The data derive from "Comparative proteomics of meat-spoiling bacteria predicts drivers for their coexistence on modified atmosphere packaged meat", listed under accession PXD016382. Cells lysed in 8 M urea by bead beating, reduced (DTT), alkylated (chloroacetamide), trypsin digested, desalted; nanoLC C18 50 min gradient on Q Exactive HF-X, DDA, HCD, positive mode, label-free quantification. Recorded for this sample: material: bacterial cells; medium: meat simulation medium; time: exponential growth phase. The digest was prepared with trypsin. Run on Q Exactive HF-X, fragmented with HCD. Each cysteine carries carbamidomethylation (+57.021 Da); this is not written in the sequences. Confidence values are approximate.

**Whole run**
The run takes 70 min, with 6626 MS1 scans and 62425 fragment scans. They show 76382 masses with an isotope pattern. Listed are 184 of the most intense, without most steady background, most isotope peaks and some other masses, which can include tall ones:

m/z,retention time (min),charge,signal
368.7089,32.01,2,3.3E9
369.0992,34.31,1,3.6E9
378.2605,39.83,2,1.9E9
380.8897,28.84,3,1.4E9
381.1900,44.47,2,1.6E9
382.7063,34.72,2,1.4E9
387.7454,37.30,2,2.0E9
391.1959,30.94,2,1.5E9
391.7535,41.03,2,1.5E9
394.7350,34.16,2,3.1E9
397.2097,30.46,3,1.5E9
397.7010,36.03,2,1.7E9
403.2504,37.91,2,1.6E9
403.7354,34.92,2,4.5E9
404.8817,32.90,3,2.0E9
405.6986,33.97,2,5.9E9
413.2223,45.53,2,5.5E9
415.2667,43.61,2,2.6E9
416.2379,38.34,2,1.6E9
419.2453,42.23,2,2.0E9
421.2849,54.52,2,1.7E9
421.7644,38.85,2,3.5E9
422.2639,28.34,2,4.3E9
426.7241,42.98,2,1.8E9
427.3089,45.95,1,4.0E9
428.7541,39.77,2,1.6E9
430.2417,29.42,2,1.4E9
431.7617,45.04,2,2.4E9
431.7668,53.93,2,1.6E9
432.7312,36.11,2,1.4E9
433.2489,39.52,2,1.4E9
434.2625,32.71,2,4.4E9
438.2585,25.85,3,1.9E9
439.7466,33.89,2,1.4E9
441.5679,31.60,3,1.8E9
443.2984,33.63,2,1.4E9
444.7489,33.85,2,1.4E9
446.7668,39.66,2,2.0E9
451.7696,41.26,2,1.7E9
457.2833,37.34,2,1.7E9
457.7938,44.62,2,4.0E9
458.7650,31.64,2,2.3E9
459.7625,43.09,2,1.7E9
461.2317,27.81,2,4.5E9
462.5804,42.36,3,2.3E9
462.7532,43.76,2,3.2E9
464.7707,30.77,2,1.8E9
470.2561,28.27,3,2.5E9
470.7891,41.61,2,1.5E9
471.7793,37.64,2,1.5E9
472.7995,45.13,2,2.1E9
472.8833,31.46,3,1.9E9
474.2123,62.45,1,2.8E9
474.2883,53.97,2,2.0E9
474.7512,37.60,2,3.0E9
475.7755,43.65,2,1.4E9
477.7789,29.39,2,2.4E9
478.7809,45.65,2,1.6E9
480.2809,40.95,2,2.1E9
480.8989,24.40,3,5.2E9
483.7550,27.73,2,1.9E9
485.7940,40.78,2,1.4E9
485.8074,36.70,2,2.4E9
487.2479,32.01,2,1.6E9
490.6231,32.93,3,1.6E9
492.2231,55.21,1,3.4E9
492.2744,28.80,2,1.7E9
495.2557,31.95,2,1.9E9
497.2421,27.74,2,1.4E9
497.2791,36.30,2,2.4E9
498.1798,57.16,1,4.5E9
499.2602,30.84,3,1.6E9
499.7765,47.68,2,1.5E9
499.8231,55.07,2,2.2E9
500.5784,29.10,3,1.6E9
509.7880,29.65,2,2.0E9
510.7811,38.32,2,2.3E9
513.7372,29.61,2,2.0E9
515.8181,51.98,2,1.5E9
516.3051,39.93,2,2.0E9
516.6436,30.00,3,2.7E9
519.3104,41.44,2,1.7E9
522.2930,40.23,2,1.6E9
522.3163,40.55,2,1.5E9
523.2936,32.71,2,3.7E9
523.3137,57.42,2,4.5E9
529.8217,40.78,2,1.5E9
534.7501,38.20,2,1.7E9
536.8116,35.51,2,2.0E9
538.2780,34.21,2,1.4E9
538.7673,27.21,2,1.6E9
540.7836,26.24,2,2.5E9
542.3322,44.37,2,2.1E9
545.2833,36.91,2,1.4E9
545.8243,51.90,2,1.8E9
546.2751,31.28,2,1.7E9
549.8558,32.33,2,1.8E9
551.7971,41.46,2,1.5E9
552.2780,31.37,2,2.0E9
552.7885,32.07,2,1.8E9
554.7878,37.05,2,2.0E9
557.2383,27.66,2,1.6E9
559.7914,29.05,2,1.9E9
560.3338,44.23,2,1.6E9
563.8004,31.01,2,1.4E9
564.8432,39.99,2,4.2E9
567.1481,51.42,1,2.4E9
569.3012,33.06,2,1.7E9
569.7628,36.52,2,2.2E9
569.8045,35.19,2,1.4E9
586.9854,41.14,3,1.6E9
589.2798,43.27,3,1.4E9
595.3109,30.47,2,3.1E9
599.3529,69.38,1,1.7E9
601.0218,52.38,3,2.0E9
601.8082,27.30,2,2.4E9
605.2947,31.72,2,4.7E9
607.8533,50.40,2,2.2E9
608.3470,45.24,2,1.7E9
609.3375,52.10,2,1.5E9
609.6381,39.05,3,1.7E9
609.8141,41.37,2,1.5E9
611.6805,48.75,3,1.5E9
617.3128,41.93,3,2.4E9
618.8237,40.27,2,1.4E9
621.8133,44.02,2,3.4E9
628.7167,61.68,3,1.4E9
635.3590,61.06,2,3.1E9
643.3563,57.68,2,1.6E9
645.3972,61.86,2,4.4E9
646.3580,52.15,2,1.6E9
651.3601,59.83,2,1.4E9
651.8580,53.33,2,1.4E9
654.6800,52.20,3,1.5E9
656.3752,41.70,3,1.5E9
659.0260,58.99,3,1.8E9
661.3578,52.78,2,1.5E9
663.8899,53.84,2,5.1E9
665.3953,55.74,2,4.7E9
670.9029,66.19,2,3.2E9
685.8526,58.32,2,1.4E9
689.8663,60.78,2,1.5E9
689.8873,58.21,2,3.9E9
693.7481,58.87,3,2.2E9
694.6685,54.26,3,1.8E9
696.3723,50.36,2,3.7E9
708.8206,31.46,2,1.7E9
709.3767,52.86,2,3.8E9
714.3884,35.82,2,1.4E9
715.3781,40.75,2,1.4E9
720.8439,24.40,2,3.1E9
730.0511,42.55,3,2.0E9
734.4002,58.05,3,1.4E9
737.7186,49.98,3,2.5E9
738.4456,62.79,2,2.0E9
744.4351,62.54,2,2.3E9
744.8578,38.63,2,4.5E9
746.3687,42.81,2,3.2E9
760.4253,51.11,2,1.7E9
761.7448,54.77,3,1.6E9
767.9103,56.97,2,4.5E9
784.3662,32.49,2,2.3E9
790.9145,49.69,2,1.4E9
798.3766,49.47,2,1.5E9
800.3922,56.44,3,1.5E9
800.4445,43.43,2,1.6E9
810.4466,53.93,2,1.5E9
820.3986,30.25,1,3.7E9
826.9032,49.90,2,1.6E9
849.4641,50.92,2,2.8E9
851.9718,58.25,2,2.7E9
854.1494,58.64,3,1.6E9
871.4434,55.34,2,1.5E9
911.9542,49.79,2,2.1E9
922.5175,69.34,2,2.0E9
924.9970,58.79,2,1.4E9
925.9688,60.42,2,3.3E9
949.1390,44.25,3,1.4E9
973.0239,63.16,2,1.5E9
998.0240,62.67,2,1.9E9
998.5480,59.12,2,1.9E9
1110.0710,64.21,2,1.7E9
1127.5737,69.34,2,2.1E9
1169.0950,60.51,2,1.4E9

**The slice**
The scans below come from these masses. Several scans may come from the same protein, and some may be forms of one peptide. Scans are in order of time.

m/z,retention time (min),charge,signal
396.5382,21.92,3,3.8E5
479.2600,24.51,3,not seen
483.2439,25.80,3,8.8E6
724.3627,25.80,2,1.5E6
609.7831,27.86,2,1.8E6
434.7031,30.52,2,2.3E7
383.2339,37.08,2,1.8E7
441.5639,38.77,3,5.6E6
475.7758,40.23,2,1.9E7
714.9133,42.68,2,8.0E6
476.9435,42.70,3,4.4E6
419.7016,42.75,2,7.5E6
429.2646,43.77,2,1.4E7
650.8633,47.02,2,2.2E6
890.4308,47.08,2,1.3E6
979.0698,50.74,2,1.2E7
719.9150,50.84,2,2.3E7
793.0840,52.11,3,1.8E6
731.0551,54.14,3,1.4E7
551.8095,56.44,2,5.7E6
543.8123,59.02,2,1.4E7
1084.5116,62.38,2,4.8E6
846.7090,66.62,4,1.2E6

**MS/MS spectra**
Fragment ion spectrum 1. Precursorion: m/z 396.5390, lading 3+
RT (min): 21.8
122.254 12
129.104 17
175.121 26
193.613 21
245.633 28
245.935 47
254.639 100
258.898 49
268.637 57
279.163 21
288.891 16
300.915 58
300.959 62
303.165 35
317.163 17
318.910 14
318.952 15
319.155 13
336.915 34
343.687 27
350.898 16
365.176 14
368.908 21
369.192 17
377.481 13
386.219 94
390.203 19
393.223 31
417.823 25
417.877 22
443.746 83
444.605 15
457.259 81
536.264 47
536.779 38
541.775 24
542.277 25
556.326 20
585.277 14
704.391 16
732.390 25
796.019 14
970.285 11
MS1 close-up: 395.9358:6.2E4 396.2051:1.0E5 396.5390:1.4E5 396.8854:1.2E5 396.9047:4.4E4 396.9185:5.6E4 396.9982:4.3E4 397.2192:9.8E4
Assignments:
* 175.12 = y(1) +R
* 279.16 = y(4)++ +RPE
* 343.69 = y(5)++ +E
* 393.22 = y(6)++ +V
* 443.75 = y(7)++ +T
* 536.78 = y(9)++ +GE
* 390.20 = parent-H2O+++
Sequence: NGETVERPER with an M+1 precursor
Confidence in the match: 98%
Next best: none
Source protein: tRNA pseudouridine synthase B (truB, A0AAW9K0R4)

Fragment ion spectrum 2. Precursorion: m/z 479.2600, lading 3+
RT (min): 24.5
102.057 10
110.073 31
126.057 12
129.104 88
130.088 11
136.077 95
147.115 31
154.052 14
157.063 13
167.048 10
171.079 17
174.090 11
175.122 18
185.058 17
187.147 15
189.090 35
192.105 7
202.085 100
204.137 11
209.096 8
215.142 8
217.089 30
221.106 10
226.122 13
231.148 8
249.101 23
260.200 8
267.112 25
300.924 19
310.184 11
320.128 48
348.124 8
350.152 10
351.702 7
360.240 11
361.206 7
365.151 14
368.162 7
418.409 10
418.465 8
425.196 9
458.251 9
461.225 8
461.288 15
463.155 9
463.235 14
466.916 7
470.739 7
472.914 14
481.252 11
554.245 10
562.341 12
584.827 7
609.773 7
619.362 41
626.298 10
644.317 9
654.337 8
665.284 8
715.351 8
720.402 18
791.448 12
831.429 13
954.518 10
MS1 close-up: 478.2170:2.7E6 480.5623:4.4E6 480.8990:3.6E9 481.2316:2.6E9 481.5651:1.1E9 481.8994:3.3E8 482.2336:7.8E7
Assignments:
* 175.12 = y(1) +R
* 360.24 = y(3) +GK
* 461.29 = y(4) +T
* 231.15 = y(4)++
* 562.34 = y(5) +T
* 619.36 = y(6) +G
* 310.18 = y(6)++
* 720.40 = y(7) +T
* 791.45 = y(8) +A
* 954.52 = y(9) +Y
* 584.83 = y(11)++ +TL
* 267.11 = b(2) +EH
* 368.16 = b(3) +T
* 481.25 = b(4) +L
* 644.32 = b(5) +Y
* 715.35 = b(6) +A
* 351.70 = y(7)-H2O++
* 249.10 = b(2)-H2O
* 350.15 = b(3)-H2O
* 463.24 = b(4)-H2O
* 626.30 = b(5)-H2O
* 102.06 = a(1)
* 472.91 = parent-H2O+++
* 110.07 = H immonium
* 136.08 = Y immonium
Sequence: EHTLYATGTTGKR with an M+1 precursor
Confidence in the match: 99%
Next best: none
Source protein: Methylglyoxal synthase (mgsA, A0AAW9K6P3)

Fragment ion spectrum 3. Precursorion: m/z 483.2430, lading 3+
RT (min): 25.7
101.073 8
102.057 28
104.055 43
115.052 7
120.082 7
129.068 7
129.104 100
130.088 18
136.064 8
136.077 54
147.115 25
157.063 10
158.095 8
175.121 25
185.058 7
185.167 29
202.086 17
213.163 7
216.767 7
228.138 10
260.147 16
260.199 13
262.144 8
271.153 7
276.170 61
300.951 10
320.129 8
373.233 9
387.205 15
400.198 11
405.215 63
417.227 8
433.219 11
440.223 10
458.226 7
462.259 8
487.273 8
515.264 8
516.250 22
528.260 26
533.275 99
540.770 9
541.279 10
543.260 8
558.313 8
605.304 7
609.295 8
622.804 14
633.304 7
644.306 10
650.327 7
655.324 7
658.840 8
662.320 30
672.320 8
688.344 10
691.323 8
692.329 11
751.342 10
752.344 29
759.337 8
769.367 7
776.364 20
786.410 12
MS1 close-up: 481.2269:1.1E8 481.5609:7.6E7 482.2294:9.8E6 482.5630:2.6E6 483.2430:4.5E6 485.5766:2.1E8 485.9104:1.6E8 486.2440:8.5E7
Assignments:
* 175.12 = y(1) +R
* 276.17 = y(2) +T
* 405.22 = y(3) +E
* 533.28 = y(4) +Q
* 662.32 = y(5) +E
* 776.36 = y(6) +N
* 658.84 = y(11)++
* 260.15 = b(2) +MK
* 373.23 = b(3) +L
* 487.27 = b(4) +N
* 558.31 = b(5) +A
* 786.41 = b(7) +NN
* 458.23 = b(8)++ +E
* 158.10 = y(1)-NH3
* 387.21 = y(3)-H2O
* 515.26 = y(4)-H2O
* 516.25 = y(4)-NH3
* 644.31 = y(5)-H2O
* 759.34 = y(6)-NH3
* 650.33 = y(11)-NH3++
* 228.14 = int(LN)
* 101.07 = Q immonium
* 102.06 = E immonium
* 104.06 = M immonium
Sequence: MKLNANNEQETR
Confidence in the match: 99%
Next best: none
Source protein: tRNA threonylcarbamoyladenosine biosynthesis protein TsaE (tsaE, A0AAW9K6X5)

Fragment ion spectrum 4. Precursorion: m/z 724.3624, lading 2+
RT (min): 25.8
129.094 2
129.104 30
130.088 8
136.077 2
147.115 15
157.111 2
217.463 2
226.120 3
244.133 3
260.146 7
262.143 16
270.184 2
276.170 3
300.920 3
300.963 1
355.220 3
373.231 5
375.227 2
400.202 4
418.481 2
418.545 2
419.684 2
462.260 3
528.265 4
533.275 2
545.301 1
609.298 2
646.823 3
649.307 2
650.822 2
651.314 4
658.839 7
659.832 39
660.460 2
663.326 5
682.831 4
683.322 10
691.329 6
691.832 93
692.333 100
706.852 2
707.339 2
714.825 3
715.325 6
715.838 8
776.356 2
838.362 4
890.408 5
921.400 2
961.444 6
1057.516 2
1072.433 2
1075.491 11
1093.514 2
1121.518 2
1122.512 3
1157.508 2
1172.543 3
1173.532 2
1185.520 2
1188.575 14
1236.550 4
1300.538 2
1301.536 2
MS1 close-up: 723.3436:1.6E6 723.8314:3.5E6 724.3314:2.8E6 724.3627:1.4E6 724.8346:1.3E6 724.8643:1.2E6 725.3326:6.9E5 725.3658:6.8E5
Same neutral mass as scan 3, at another charge and at about the same time. Recurring here: that scan's b(2), b(3), y(2), y(4), y(6) and y(11)++.
Assignments:
* 276.17 = y(2) +TR
* 533.28 = y(4) +QE
* 776.36 = y(6) +NE
* 890.41 = y(7) +N
* 961.44 = y(8) +A
* 1075.49 = y(9) +N
* 1188.58 = y(10) +L
* 658.84 = y(11)++ +K
* 260.15 = b(2) +MK
* 373.23 = b(3) +L
* 1172.54 = b(10)
* 157.11 = y(1)-H2O
* 355.22 = b(3)-H2O
Sequence: MKLNANNEQETR
Confidence in the match: 99%
Next best: none
Source protein: tRNA threonylcarbamoyladenosine biosynthesis protein TsaE (tsaE, A0AAW9K6X5)
Probable co-eluting peptide: RNEQYM(ox)M(ox)SLDK/2 at m/z 723.83, with y(1) 147.12, y(2) 262.14, y(3) 375.23, b(3) 400.20, y(4) 462.26, y(5) 609.30, b(5) 691.33, b(6) 838.36, b(8) 1072.43, b(9) 1185.52, b(10) 1300.54

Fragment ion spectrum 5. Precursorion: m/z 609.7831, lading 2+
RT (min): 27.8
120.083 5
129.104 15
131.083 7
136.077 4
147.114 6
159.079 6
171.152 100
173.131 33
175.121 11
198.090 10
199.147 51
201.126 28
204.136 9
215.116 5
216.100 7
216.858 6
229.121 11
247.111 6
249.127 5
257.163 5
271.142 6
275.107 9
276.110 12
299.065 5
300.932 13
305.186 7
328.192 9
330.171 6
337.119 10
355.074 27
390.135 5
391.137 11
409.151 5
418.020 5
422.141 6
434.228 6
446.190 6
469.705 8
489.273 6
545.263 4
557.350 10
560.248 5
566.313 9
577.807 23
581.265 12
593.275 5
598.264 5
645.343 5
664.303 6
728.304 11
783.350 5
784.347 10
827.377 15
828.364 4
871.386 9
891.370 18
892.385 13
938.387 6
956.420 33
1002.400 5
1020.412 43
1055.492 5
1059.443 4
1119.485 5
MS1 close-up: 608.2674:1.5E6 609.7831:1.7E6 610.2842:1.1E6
Assignments:
* 147.11 = y(1) +K
* 204.14 = y(2) +G
* 305.19 = y(3) +T
* 434.23 = y(4) +E
* 581.27 = y(5) +M(ox)
* 728.30 = y(6) +M(ox)
* 891.37 = y(7) +Y
* 446.19 = y(7)++
* 1020.41 = y(8) +E
* 1119.49 = y(9) +V
* 560.25 = y(9)++
* 199.15 = b(2) +VV
* 328.19 = b(3) +E
* 129.10 = y(1)-H2O
* 664.30 = y(6)-CH4SO
* 956.42 = y(8)-CH4SO
* 1002.40 = y(8)-H2O
* 171.15 = a(2)
* 136.08 = Y immonium
Sequence: VVEYM(ox)M(ox)ETGK
Confidence in the match: 99%
Next best: none
Source protein: tRNA pseudouridine synthase B (truB, A0AAW9K0R4)

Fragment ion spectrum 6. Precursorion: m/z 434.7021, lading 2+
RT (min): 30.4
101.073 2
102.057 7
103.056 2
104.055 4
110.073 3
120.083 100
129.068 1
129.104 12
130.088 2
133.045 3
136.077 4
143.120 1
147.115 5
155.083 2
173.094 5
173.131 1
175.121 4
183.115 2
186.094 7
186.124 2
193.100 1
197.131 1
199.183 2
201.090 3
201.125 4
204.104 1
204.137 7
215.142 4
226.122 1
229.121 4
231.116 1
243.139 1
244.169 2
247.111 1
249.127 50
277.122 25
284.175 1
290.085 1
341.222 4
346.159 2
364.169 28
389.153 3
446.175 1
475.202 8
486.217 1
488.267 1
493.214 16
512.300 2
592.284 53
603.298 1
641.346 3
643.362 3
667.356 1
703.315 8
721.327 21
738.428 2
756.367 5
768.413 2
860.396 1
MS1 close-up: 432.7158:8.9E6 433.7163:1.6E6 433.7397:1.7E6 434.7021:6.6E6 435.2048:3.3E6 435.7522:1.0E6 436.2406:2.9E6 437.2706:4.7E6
Assignments:
* 147.12 = y(1) +K
* 204.14 = y(2) +G
* 364.17 = y(3) +C
* 493.21 = y(4) +E
* 247.11 = y(4)++
* 592.28 = y(5) +V
* 721.33 = y(6) +E
* 277.12 = b(2) +FE
* 129.10 = y(1)-H2O
* 130.09 = y(1)-NH3
* 186.12 = y(2)-H2O
* 346.16 = y(3)-H2O
* 475.20 = y(4)-H2O
* 703.32 = y(6)-H2O
* 249.13 = a(2)
* 201.13 = int(EV-CO)
* 229.12 = int(EV)
* 290.09 = int(EC)
* 389.15 = int(VEC)
* 446.18 = int(VECG)
* 102.06 = E immonium
* 120.08 = F immonium
* 133.05 = C(cam) immonium
Sequence: FEVECGK
Confidence in the match: 99%
Next best: none
Source protein: tRNA pseudouridine synthase B (truB, A0AAW9K0R4)

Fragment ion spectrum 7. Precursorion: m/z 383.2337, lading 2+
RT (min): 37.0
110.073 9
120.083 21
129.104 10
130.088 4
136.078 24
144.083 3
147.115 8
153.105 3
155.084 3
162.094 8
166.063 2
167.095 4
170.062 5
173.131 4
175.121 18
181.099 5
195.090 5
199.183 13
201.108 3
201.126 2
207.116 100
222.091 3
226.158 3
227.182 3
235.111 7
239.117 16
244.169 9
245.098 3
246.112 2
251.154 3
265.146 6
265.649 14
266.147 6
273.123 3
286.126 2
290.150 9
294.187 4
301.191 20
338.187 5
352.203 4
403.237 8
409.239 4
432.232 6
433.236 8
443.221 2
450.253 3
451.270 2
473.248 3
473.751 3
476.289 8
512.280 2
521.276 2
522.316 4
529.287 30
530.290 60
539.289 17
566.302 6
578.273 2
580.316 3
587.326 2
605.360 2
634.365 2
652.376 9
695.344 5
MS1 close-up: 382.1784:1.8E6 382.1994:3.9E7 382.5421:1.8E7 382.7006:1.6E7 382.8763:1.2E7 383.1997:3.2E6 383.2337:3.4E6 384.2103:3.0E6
Assignments:
* 147.12 = y(1) +K
* 294.19 = y(2) +F
* 539.29 = y(5) +SGT
* 652.38 = y(6) +L
* 130.09 = y(1)-NH3
* 521.28 = y(5)-H2O
* 634.37 = y(6)-H2O
* 199.18 = a(2)
* 120.08 = F immonium
Sequence: ILSGTFK
Confidence in the match: 90%
Next best: none
Source protein: tRNA pseudouridine synthase B (truB, A0AAW9K0R4)

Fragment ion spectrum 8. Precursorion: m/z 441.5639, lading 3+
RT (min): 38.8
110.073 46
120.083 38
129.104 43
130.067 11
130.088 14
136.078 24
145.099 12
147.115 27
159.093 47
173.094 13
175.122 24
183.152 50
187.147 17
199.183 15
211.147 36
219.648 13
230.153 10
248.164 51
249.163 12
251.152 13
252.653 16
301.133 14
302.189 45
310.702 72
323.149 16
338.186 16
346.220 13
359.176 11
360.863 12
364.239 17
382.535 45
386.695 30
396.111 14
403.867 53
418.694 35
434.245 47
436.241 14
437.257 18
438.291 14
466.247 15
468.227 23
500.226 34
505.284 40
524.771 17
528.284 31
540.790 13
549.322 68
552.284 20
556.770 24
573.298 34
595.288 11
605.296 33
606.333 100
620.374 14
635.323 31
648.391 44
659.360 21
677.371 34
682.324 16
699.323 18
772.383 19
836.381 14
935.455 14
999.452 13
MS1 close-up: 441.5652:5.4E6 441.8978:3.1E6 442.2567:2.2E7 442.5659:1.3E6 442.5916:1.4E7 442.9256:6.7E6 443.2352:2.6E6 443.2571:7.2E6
Assignments:
* 175.12 = y(1) +R
* 338.19 = y(2) +Y
* 437.26 = y(3) +V
* 552.28 = y(4) +D
* 699.32 = y(5) +M(ox)
* 836.38 = y(6) +H
* 418.69 = y(6)++
* 999.45 = y(7) +Y
* 500.23 = y(7)++
* 556.77 = y(8)++ +L
* 605.30 = y(9)++ +P
* 403.87 = y(9)+++
* 211.15 = b(2) +LP
* 635.32 = y(5)-CH4SO
* 772.38 = y(6)-CH4SO
* 386.70 = y(6)-CH4SO++
* 468.23 = y(7)-CH4SO++
* 524.77 = y(8)-CH4SO++
* 573.30 = y(9)-CH4SO++
* 183.15 = a(2)
* 110.07 = H immonium
* 136.08 = Y immonium
Sequence: LPLYHM(ox)DVYR
Confidence in the match: 99%
Next best: none
Source protein: tRNA threonylcarbamoyladenosine biosynthesis protein TsaE (tsaE, A0AAW9K6X5)
Probable co-eluting peptide: LLHGQVATAWTK/3 at m/z 442.26, with y(1) 147.12, y(2) 248.16, b(3) 364.24, y(3) 434.25, y(4) 505.28, b(5) 549.32, y(5) 606.33, b(6) 648.39, y(6) 677.37

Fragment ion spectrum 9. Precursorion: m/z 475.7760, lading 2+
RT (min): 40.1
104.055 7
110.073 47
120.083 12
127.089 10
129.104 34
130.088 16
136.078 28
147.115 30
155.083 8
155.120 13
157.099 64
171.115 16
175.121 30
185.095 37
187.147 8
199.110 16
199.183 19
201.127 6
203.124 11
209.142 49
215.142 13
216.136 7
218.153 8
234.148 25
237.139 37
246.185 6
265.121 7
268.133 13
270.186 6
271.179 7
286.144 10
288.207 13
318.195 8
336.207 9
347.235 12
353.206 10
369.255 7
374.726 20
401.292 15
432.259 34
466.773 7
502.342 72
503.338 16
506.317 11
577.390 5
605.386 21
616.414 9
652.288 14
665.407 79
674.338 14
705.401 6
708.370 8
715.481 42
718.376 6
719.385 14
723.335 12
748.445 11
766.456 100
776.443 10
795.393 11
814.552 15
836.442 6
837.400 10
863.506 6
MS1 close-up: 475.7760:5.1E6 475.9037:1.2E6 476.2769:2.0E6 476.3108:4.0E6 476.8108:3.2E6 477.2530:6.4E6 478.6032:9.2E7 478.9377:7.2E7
Assignments:
* 175.12 = y(1) +R
* 288.21 = y(2) +I
* 401.29 = y(3) +I
* 502.34 = y(4) +T
* 665.41 = y(5) +Y
* 766.46 = y(6) +T
* 863.51 = y(7) +P
* 432.26 = y(7)++
* 185.10 = b(2) +SP
* 286.14 = b(3) +T
* 271.18 = y(2)-NH3
* 748.45 = y(6)-H2O
* 374.73 = y(6)-H2O++
* 268.13 = b(3)-H2O
* 157.10 = a(2)
* 466.77 = parent-H2O++
* 171.12 = int(PT-CO)
* 187.15 = int(TI-CO)
* 199.11 = int(PT)
* 215.14 = int(TI)
* 265.12 = int(TY)
* 136.08 = Y immonium
Sequence: SPTYTIIR
Confidence in the match: 75%
Next best: SPTYTLIR (25%)
These differ only by I and L, which have the same mass.
Source protein: tRNA threonylcarbamoyladenosine biosynthesis protein TsaE (tsaE, A0AAW9K6X5)

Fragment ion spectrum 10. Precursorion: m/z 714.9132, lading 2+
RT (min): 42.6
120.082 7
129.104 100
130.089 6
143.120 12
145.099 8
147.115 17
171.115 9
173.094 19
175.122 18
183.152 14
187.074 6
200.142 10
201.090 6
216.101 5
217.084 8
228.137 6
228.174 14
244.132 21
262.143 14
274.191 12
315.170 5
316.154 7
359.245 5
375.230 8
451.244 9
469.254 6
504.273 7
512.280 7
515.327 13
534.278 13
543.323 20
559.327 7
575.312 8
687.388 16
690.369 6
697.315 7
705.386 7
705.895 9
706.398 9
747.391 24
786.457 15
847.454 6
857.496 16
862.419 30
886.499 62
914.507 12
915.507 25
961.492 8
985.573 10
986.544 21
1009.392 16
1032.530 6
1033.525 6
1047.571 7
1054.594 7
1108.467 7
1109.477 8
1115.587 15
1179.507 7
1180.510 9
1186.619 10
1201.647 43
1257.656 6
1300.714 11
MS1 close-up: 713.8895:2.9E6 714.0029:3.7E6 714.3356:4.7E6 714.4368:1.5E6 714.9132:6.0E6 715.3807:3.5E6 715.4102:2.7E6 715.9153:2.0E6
Assignments:
* 147.12 = y(1) +K
* 262.14 = y(2) +D
* 375.23 = y(3) +I
* 504.27 = y(4) +E
* 575.31 = y(5) +A
* 886.50 = y(8) +PTI
* 985.57 = y(9) +V
* 1201.65 = y(11) +SE
* 1300.71 = y(12) +V
* 228.17 = b(2) +KV
* 543.32 = b(5) +SEV
* 1054.59 = b(10)
* 129.10 = y(1)-H2O
* 130.09 = y(1)-NH3
* 244.13 = y(2)-H2O
* 515.33 = a(5)
* 706.40 = parent-NH3++
* 316.15 = int(VSE)
* 512.28 = int(PTIAE)
Sequence: KVSEVPTIAEIDK
Confidence in the match: 99%
Next best: none
Source protein: tRNA pseudouridine synthase B (truB, A0AAW9K0R4)
Probable co-eluting peptide: TAAAEEAVQEAAIR/2 at m/z 715.38, with b(2) 173.09, y(1) 175.12, b(4) 315.17, y(3) 359.25, y(5) 559.33, y(6) 687.39, y(7) 786.46, y(8) 857.50, y(9) 986.54, y(10) 1115.59, y(11) 1186.62, y(12) 1257.66

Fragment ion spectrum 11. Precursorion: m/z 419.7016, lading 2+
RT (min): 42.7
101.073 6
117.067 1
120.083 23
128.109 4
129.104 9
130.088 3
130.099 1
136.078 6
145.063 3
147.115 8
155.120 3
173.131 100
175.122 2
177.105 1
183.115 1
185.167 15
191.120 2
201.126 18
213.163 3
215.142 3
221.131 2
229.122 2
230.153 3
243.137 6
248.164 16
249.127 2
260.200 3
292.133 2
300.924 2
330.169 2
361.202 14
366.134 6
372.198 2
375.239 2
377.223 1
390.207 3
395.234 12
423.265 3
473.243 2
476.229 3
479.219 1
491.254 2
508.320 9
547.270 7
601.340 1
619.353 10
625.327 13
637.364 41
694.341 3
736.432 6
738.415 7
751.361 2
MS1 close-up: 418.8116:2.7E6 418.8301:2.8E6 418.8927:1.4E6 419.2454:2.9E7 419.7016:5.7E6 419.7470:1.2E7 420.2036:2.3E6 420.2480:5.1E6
Assignments:
* 175.12 = y(1) +R
* 361.20 = y(2) +W
* 476.23 = y(3) +D
* 547.27 = y(4) +A
* 694.34 = y(5) +F
* 751.36 = y(6) +G
* 145.06 = b(2) +SG
* 292.13 = b(3) +F
* 117.07 = a(2)
* 120.08 = F immonium
Sequence: SGFADWR
Confidence in the match: 90%
Next best: none
Source protein: Methylglyoxal synthase (mgsA, A0AAW9K6P3)
Probable co-eluting peptide: TVELFTK/2 at m/z 419.25, with y(1) 147.12, b(2) 201.13, y(2) 248.16, b(3) 330.17, y(3) 395.23, y(4) 508.32, y(5) 637.36, y(6) 736.43

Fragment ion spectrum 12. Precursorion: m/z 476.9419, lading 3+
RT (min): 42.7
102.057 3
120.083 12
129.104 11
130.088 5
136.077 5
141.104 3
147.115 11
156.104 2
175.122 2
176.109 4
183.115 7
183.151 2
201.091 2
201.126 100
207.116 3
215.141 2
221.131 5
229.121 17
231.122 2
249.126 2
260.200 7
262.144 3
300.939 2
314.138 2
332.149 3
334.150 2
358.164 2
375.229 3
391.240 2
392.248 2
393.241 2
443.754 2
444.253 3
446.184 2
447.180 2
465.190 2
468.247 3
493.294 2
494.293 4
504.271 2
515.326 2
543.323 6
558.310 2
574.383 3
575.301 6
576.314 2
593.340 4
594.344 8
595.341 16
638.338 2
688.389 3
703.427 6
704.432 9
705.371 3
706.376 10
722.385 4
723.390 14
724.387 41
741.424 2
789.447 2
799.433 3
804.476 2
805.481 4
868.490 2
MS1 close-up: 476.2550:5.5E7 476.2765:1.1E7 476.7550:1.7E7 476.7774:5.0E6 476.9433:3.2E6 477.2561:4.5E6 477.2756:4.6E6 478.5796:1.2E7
Same neutral mass as scan 10, in a different charge state and at about the same time. The peaks in common include that scan's b(5), y(1), y(2), y(3) and y(4).
Assignments:
* 147.12 = y(1) +K
* 262.14 = y(2) +D
* 375.23 = y(3) +I
* 504.27 = y(4) +E
* 789.45 = y(7) +TIA
* 443.75 = y(8)++ +P
* 444.25 = b(4)
* 543.32 = b(5) +V
* 741.42 = b(7) +PT
* 129.10 = y(1)-H2O
* 130.09 = y(1)-NH3
* 868.49 = y(8)-H2O
* 515.33 = a(5)
* 102.06 = E immonium
Sequence: KVSEVPTIAEIDK
Confidence in the match: 99%
Next best: none
Source protein: tRNA pseudouridine synthase B (truB, A0AAW9K0R4)
Probable co-eluting peptide: DLETTMIK/2 at m/z 475.75, with b(2) 229.12, y(2) 260.20, b(3) 358.16, y(3) 391.24, y(5) 593.34, y(6) 722.39

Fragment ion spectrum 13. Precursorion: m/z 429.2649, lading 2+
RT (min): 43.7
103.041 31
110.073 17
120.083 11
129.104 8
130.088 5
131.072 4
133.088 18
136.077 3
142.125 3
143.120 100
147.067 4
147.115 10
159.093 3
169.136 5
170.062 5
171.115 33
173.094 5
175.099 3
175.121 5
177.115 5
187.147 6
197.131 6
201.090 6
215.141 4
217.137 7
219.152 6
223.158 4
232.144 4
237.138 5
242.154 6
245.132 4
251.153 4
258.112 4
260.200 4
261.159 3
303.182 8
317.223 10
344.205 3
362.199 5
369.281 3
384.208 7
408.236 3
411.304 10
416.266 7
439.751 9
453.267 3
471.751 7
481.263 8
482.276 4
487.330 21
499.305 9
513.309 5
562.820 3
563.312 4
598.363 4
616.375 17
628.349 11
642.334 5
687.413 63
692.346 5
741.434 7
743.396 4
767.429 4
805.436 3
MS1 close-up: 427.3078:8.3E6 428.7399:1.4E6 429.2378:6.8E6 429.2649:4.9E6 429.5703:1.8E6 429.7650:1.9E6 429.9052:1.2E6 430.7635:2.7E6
Assignments:
* 147.12 = y(1) +K
* 260.20 = y(2) +I
* 317.22 = y(3) +G
* 487.33 = y(5) +GL
* 616.38 = y(6) +E
* 687.41 = y(7) +A
* 171.12 = b(2) +GL
* 242.15 = b(3) +A
* 129.10 = y(1)-H2O
* 130.09 = y(1)-NH3
* 598.36 = y(6)-H2O
* 143.12 = a(2)
* 173.09 = int(AE-CO)
* 201.09 = int(AE)
* 258.11 = int(AEG)
Sequence: GLAEGLGIK
Confidence in the match: 75%
Next best: GIAEGLGIK (25%)
These differ only by I and L, which have the same mass.
Source protein: tRNA threonylcarbamoyladenosine biosynthesis protein TsaE (tsaE, A0AAW9K6X5)
Probable co-eluting peptide: PFVHIEM(ox)LAGR/3 at m/z 429.24, with y(1) 175.12, y(2) 232.14, b(2) 245.13, y(3) 303.18, y(4) 416.27, b(4) 481.26, y(6) 692.35, y(7) 805.44

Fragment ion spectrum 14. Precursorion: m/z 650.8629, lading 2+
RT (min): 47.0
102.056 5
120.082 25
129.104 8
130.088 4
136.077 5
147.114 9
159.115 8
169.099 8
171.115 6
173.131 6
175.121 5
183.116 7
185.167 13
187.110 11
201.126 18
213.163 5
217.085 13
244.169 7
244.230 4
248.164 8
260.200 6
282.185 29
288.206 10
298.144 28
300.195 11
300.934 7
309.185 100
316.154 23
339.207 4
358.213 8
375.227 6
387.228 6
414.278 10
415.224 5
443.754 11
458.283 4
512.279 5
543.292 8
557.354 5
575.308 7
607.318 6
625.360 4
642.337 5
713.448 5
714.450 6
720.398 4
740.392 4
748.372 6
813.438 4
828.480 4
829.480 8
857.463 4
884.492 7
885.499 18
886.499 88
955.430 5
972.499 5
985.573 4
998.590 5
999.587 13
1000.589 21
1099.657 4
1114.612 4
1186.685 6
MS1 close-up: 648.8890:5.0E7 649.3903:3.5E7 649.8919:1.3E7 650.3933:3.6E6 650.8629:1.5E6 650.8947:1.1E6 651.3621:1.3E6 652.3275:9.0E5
Against scan 12, the neutral mass is about 128.09 Da lighter. Recurring here: scan 12's y(1), y(3) and y(8)++. Moved by the same mass: that scan's b(4) to 316.15 (b(3) here), b(5) to 415.22 (b(4) here).
Assignments:
* 147.11 = y(1) +K
* 375.23 = y(3) +ID
* 575.31 = y(5) +AE
* 886.50 = y(8) +PTI
* 443.75 = y(8)++
* 985.57 = y(9) +V
* 1114.61 = y(10) +E
* 187.11 = b(2) +VS
* 316.15 = b(3) +E
* 415.22 = b(4) +V
* 512.28 = b(5) +P
* 129.10 = y(1)-H2O
* 130.09 = y(1)-NH3
* 169.10 = b(2)-H2O
* 298.14 = b(3)-H2O
* 159.12 = a(2)
* 387.23 = a(4)
* 625.36 = int(PTIAEI)
* 102.06 = E immonium
Sequence: VSEVPTIAEIDK
Confidence in the match: 99%
Next best: none
Source protein: tRNA pseudouridine synthase B (truB, A0AAW9K0R4)

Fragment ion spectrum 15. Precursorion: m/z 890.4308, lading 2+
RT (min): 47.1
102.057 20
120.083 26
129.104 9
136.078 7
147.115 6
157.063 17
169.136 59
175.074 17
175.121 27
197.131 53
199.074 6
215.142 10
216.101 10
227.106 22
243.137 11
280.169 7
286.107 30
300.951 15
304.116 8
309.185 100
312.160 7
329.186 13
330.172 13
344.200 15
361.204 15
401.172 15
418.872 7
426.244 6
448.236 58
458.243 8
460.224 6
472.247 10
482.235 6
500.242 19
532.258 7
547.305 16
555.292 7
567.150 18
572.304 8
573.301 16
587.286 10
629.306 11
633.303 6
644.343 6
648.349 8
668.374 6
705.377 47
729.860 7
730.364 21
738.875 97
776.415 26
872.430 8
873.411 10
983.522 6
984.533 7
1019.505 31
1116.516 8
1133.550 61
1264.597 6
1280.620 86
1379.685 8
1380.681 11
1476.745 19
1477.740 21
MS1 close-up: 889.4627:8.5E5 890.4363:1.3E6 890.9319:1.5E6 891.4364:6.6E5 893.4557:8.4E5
Assignments:
* 175.12 = y(1) +R
* 361.20 = y(2) +W
* 448.24 = y(3) +S
* 547.31 = y(4) +V
* 648.35 = y(5) +T
* 705.38 = y(6) +G
* 776.42 = y(7) +A
* 1019.51 = y(9) +EN
* 1133.55 = y(10) +N
* 1280.62 = y(11) +F
* 1379.69 = y(12) +V
* 1476.75 = y(13) +P
* 738.88 = y(13)++
* 175.07 = b(2) +SS
* 304.12 = b(3) +E
* 401.17 = b(4) +P
* 500.24 = b(5) +V
* 1116.52 = y(10)-NH3
* 730.36 = y(13)-NH3++
* 157.06 = b(2)-H2O
* 286.11 = b(3)-H2O
* 482.24 = b(5)-H2O
* 629.31 = b(6)-H2O
* 472.25 = a(5)
* 169.14 = int(PV-CO)
* 197.13 = int(PV)
* 227.11 = int(EP)
* 329.19 = int(AGTV)
* 344.20 = int(PVF)
* 458.24 = int(PVFN)
* 587.29 = int(PVFNE)
* 102.06 = E immonium
* 120.08 = F immonium
* 1380.68 = y(12) 13C
* 1477.74 = y(13) 13C
Sequence: SSEPVFNENAGTVSWR
Confidence in the match: 99%
Next best: none
Source protein: tRNA pseudouridine synthase B (truB, A0AAW9K0R4)

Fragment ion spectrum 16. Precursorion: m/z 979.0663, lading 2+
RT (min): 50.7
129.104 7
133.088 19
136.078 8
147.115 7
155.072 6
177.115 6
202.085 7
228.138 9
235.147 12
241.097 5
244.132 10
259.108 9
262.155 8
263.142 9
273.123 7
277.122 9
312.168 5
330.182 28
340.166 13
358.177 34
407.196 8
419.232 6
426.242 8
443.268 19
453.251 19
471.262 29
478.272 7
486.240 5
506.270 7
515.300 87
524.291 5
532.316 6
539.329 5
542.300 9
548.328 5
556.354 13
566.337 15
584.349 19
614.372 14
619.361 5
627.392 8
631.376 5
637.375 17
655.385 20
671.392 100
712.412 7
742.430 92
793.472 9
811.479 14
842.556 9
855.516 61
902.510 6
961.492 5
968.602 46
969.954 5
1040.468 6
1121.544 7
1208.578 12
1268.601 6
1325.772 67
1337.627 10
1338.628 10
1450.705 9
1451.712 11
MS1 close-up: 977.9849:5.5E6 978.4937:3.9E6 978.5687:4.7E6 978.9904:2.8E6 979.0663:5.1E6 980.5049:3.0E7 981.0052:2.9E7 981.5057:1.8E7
Assignments: no assignments
Sequence: none found

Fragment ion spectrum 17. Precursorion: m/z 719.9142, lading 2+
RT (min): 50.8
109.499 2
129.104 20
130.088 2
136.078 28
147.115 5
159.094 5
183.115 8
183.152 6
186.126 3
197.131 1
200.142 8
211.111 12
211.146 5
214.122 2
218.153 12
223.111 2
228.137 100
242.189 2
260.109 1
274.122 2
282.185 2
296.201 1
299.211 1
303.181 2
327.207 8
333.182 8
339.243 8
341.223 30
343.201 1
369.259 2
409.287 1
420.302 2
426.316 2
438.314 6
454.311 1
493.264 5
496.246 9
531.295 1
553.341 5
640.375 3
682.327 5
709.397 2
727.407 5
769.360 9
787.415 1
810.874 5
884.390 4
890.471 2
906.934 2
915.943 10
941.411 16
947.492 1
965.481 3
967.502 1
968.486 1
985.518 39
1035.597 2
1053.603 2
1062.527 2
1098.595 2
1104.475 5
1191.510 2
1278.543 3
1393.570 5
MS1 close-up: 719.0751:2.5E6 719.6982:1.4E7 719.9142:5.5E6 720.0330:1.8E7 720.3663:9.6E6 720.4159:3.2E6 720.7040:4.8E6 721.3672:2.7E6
Assignments:
* 303.18 = y(2) +QR
* 787.42 = y(7)
* 985.52 = y(9) +PT
* 493.26 = y(9)++
* 1098.60 = y(10) +I
* 228.14 = b(2) +IN
* 341.22 = b(3) +L
* 454.31 = b(4) +I
* 967.50 = y(9)-H2O
* 968.49 = y(9)-NH3
* 211.11 = b(2)-NH3
* 200.14 = a(2)
* 426.32 = a(4)
* 183.15 = int(IP-CO)
* 211.15 = int(IP)
Sequence: INLIPTGANLEQR
Confidence in the match: 90%
Next best: none
Source protein: tRNA threonylcarbamoyladenosine biosynthesis protein TsaE (tsaE, A0AAW9K6X5)
Probable co-eluting peptide: LNVPLKVDSSYGDSWYDAK/3 at m/z 719.70, with y(1) 147.12, y(2) 218.15, b(3) 327.21, y(3) 333.18, y(4) 496.25, y(5) 682.33, y(6) 769.36, y(7) 884.39, y(8) 941.41, b(10) 1053.60, y(9) 1104.48, y(10) 1191.51, y(11) 1278.54, y(12) 1393.57

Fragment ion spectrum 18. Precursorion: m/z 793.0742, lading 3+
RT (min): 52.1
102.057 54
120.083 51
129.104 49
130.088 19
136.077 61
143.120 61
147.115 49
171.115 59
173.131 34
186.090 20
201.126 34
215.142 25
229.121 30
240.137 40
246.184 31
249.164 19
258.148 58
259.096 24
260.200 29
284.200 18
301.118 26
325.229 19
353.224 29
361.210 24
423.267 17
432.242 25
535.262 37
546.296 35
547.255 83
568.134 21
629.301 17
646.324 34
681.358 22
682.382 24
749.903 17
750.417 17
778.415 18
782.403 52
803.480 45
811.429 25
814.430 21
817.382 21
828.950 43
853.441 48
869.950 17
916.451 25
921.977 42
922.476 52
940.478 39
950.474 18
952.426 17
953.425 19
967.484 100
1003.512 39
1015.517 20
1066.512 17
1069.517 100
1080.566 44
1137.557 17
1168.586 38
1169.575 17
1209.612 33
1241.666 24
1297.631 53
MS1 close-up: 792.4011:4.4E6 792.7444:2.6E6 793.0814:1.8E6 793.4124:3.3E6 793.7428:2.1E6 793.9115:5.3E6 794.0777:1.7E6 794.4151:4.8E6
Assignments:
* 147.12 = y(1) +K
* 260.20 = y(2) +L
* 423.27 = y(3) +Y
* 681.36 = y(5) +EE
* 782.40 = y(6) +T
* 853.44 = y(7) +A
* 967.48 = y(8) +N
* 1080.57 = y(9) +I
* 1209.61 = y(10) +E
* 325.23 = b(3) +KPV
* 682.38 = b(6) +EEV
* 811.43 = b(7) +E
* 940.48 = b(8) +E
* 1069.52 = b(9) +E
* 535.26 = b(9)++
* 1168.59 = b(10) +V
* 1297.63 = b(11) +E
* 129.10 = y(1)-H2O
* 130.09 = y(1)-NH3
* 102.06 = E immonium
* 136.08 = Y immonium
Sequence: KPVEEVEEEVEINATEEYLK
Confidence in the match: 99%
Next best: none
Source protein: Large-conductance mechanosensitive channel (mscL, A0AAW9K6S6)

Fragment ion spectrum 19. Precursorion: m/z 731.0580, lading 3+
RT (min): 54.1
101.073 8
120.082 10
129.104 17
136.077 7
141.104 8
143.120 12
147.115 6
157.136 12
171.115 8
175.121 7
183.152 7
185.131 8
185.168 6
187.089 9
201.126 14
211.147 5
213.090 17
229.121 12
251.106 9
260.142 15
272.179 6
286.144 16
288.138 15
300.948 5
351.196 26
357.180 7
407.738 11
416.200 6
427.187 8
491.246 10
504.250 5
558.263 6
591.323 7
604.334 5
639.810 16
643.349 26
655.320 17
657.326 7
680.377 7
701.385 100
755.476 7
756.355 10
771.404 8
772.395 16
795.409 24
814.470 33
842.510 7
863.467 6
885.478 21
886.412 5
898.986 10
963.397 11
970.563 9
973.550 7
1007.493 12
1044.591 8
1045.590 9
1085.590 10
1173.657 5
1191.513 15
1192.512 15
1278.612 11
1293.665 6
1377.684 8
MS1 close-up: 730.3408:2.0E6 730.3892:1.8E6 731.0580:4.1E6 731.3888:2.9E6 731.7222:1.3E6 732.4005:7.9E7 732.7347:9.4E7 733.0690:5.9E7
Assignments:
* 175.12 = y(1) +R
* 491.25 = y(4) +CVG
* 604.33 = y(5) +I
* 701.39 = y(6) +P
* 351.20 = y(6)++
* 814.47 = y(7) +L
* 407.74 = y(7)++
* 970.56 = y(9) +GV
* 1085.59 = y(10) +D
* 171.12 = b(2) +IG
* 680.38 = b(7)
* 795.41 = b(8) +D
* 1007.49 = b(10) +PD
* 504.25 = b(10)++
* 1278.61 = b(13) +VDG
* 639.81 = b(13)++
* 1377.68 = b(14) +V
* 143.12 = a(2)
* 183.15 = int(LP-CO)
* 201.13 = int(LD-CO)
* 211.15 = int(LP)
* 213.09 = int(DP)
* 229.12 = int(LD)
* 427.19 = int(DPDV)
Sequence: IGHTGTLDPDVDGVLPICVGR
Confidence in the match: 99%
Next best: none
Source protein: tRNA pseudouridine synthase B (truB, A0AAW9K0R4)

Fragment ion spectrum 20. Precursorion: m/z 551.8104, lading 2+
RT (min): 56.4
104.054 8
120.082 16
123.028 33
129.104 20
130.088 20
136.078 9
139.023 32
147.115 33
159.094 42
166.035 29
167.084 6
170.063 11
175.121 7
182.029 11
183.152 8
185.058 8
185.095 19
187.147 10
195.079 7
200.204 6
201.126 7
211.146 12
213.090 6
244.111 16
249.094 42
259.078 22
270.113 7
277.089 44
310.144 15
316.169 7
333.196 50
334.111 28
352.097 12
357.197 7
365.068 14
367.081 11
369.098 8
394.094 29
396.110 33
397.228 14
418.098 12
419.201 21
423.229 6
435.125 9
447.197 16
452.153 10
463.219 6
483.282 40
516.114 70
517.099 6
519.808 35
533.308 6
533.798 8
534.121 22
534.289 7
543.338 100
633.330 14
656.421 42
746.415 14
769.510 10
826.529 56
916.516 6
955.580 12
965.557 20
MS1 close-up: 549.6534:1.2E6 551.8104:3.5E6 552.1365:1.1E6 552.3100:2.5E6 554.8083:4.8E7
Assignments:
* 147.12 = y(1) +K
* 333.20 = y(2) +W
* 543.34 = y(4) +PL
* 656.42 = y(5) +L
* 769.51 = y(6) +I
* 826.53 = y(7) +G
* 955.58 = y(8) +E
* 277.09 = b(2) +M(ox)E
* 334.11 = b(3) +G
* 447.20 = b(4) +I
* 129.10 = y(1)-H2O
* 130.09 = y(1)-NH3
* 316.17 = y(2)-NH3
* 213.09 = b(2)-CH4SO
* 259.08 = b(2)-H2O
* 270.11 = b(3)-CH4SO
* 249.09 = a(2)
* 419.20 = a(4)
* 519.81 = parent-CH4SO++
* 183.15 = int(LP-CO)
* 211.15 = int(LP)
* 397.23 = int(PLW)
* 104.05 = M immonium
* 159.09 = W immonium
Sequence: M(ox)EGILPLWK
Confidence in the match: 99%
Next best: none
Source protein: tRNA pseudouridine synthase B (truB, A0AAW9K0R4)

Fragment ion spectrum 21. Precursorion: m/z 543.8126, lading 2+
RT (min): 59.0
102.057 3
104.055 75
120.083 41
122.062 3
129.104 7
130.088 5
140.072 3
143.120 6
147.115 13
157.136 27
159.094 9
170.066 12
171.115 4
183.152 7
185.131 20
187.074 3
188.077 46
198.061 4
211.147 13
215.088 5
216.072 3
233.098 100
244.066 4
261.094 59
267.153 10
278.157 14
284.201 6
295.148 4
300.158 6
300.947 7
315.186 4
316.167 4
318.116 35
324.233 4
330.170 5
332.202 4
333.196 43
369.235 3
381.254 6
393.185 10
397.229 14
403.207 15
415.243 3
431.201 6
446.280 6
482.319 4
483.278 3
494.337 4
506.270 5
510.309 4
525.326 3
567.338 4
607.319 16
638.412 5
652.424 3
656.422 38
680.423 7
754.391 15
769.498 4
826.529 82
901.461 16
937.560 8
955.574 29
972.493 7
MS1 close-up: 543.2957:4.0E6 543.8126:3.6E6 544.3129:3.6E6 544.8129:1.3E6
Against scan 20, this peptide measures about 16.00 Da lighter. Recurring here: that scan's y(1), y(2), y(5), y(7) and y(8). Shifted by that mass: that scan's b(2) to 261.09, b(3) to 318.12, b(4) to 431.20.
Assignments:
* 147.12 = y(1) +K
* 333.20 = y(2) +W
* 446.28 = y(3) +L
* 656.42 = y(5) +LP
* 826.53 = y(7) +GI
* 955.57 = y(8) +E
* 261.09 = b(2) +ME
* 318.12 = b(3) +G
* 431.20 = b(4) +I
* 129.10 = y(1)-H2O
* 130.09 = y(1)-NH3
* 315.19 = y(2)-H2O
* 316.17 = y(2)-NH3
* 525.33 = y(4)-H2O
* 937.56 = y(8)-H2O
* 233.10 = a(2)
* 403.21 = a(4)
* 143.12 = int(GI-CO)
* 171.12 = int(GI)
* 183.15 = int(LP-CO)
* 187.07 = int(EG)
* 211.15 = int(LP)
* 284.20 = int(GIL)
* 300.16 = int(EGI)
* 324.23 = int(ILP)
* 381.25 = int(GILP)
* 397.23 = int(PLW)
* 102.06 = E immonium
* 104.06 = M immonium
* 159.09 = W immonium
Sequence: MEGILPLWK
Confidence in the match: 99%
Next best: none
Source protein: tRNA pseudouridine synthase B (truB, A0AAW9K0R4)
Probable co-eluting peptide: LAFFTIDMK/2 at m/z 543.30, with b(2) 185.13, y(2) 278.16, b(3) 332.20, y(3) 393.19, y(4) 506.27, y(5) 607.32, y(6) 754.39, y(7) 901.46, y(8) 972.49

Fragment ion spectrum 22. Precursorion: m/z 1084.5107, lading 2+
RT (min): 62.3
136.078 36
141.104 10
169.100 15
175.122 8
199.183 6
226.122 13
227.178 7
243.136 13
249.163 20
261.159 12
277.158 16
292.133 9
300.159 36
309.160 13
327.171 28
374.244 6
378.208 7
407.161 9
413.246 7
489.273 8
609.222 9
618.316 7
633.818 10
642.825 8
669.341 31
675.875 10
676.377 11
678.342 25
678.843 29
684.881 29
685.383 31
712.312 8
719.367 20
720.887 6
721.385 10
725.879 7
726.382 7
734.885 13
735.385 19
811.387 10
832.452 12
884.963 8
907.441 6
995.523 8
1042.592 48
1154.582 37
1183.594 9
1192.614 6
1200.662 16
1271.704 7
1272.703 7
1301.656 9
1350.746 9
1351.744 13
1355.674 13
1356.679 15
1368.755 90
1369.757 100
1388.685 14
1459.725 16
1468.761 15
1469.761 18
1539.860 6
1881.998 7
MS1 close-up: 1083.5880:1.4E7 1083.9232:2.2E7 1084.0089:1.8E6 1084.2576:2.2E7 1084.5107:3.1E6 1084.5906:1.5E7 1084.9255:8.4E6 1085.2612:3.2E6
Assignments:
* 175.12 = y(1) +R
* 712.31 = y(5)
* 811.39 = y(6) +V
* 1154.58 = y(9) +PFV
* 1301.66 = y(10) +F
* 1388.69 = y(11) +S
* 1459.73 = y(12) +A
* 609.22 = b(5)
* 136.08 = Y immonium
Sequence: SDYQDVASFPFVVMYQDR with an M+1 precursor
Confidence in the match: 90%
Next best: none
Source protein: tRNA pseudouridine synthase B (truB, A0AAW9K0R4)

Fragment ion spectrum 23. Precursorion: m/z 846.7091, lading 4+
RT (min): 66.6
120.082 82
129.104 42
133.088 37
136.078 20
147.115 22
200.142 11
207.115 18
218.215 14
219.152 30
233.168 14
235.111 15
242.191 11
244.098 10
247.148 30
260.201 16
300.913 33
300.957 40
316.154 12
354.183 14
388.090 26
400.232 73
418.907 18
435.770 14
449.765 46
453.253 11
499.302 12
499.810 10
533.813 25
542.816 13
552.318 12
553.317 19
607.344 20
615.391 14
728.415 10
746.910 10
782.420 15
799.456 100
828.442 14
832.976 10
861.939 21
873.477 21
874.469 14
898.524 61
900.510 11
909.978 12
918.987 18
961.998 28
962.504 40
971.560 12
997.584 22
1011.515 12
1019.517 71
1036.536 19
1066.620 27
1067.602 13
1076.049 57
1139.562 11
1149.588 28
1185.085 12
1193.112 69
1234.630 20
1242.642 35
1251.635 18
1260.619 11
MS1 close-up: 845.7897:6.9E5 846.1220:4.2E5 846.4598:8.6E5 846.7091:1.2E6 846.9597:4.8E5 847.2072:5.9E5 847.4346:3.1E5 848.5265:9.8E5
Assignments: no assignments
Sequence: no peptide assigned

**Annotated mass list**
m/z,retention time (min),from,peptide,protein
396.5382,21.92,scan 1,NGETVERPER with an M+1 precursor,truB
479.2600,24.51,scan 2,EHTLYATGTTGKR with an M+1 precursor,mgsA
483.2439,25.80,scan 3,MKLNANNEQETR,tsaE
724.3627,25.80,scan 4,MKLNANNEQETR,tsaE
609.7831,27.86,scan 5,VVEYM(ox)M(ox)ETGK,truB
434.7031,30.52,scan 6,FEVECGK,truB
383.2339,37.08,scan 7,ILSGTFK,truB
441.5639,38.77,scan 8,LPLYHM(ox)DVYR,tsaE
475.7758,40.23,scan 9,SPTYTIIR (I or L uncertain),tsaE
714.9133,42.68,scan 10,KVSEVPTIAEIDK,truB
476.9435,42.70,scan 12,KVSEVPTIAEIDK,truB
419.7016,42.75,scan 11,SGFADWR,mgsA
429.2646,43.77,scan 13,GLAEGLGIK (I or L uncertain),tsaE
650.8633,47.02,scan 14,VSEVPTIAEIDK,truB
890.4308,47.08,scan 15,SSEPVFNENAGTVSWR,truB
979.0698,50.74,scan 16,unlabelled,-
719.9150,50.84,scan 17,INLIPTGANLEQR,tsaE
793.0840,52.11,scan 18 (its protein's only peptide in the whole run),KPVEEVEEEVEINATEEYLK,mscL (rests on one peptide)
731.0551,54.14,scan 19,IGHTGTLDPDVDGVLPICVGR,truB
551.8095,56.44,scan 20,M(ox)EGILPLWK,truB
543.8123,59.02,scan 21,MEGILPLWK,truB
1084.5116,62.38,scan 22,SDYQDVASFPFVVMYQDR with an M+1 precursor,truB
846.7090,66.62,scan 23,unlabelled,-

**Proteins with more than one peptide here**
- Scans 1, 5, 6, 7, 10, 12, 14, 15, 19, 20, 21 and 22: 10 peptides of tRNA pseudouridine synthase B (truB, A0AAW9K0R4). These scans cover residues 1-9, 31-51, 55-64, 90-102, 134-143, 153-175, 202-208 and 263-280 of its 306 residues.
- Scans 2 and 11: 2 peptides of Methylglyoxal synthase (mgsA, A0AAW9K6P3). These scans cover residues 28-40 and 121-127 of its 140 residues.
- Scans 3, 4, 8, 9, 13 and 17: 5 peptides of tRNA threonylcarbamoyladenosine biosynthesis protein TsaE (tsaE, A0AAW9K6X5). These scans cover residues 1-12, 44-52, 57-64, 71-80 and 120-132 of its 154 residues.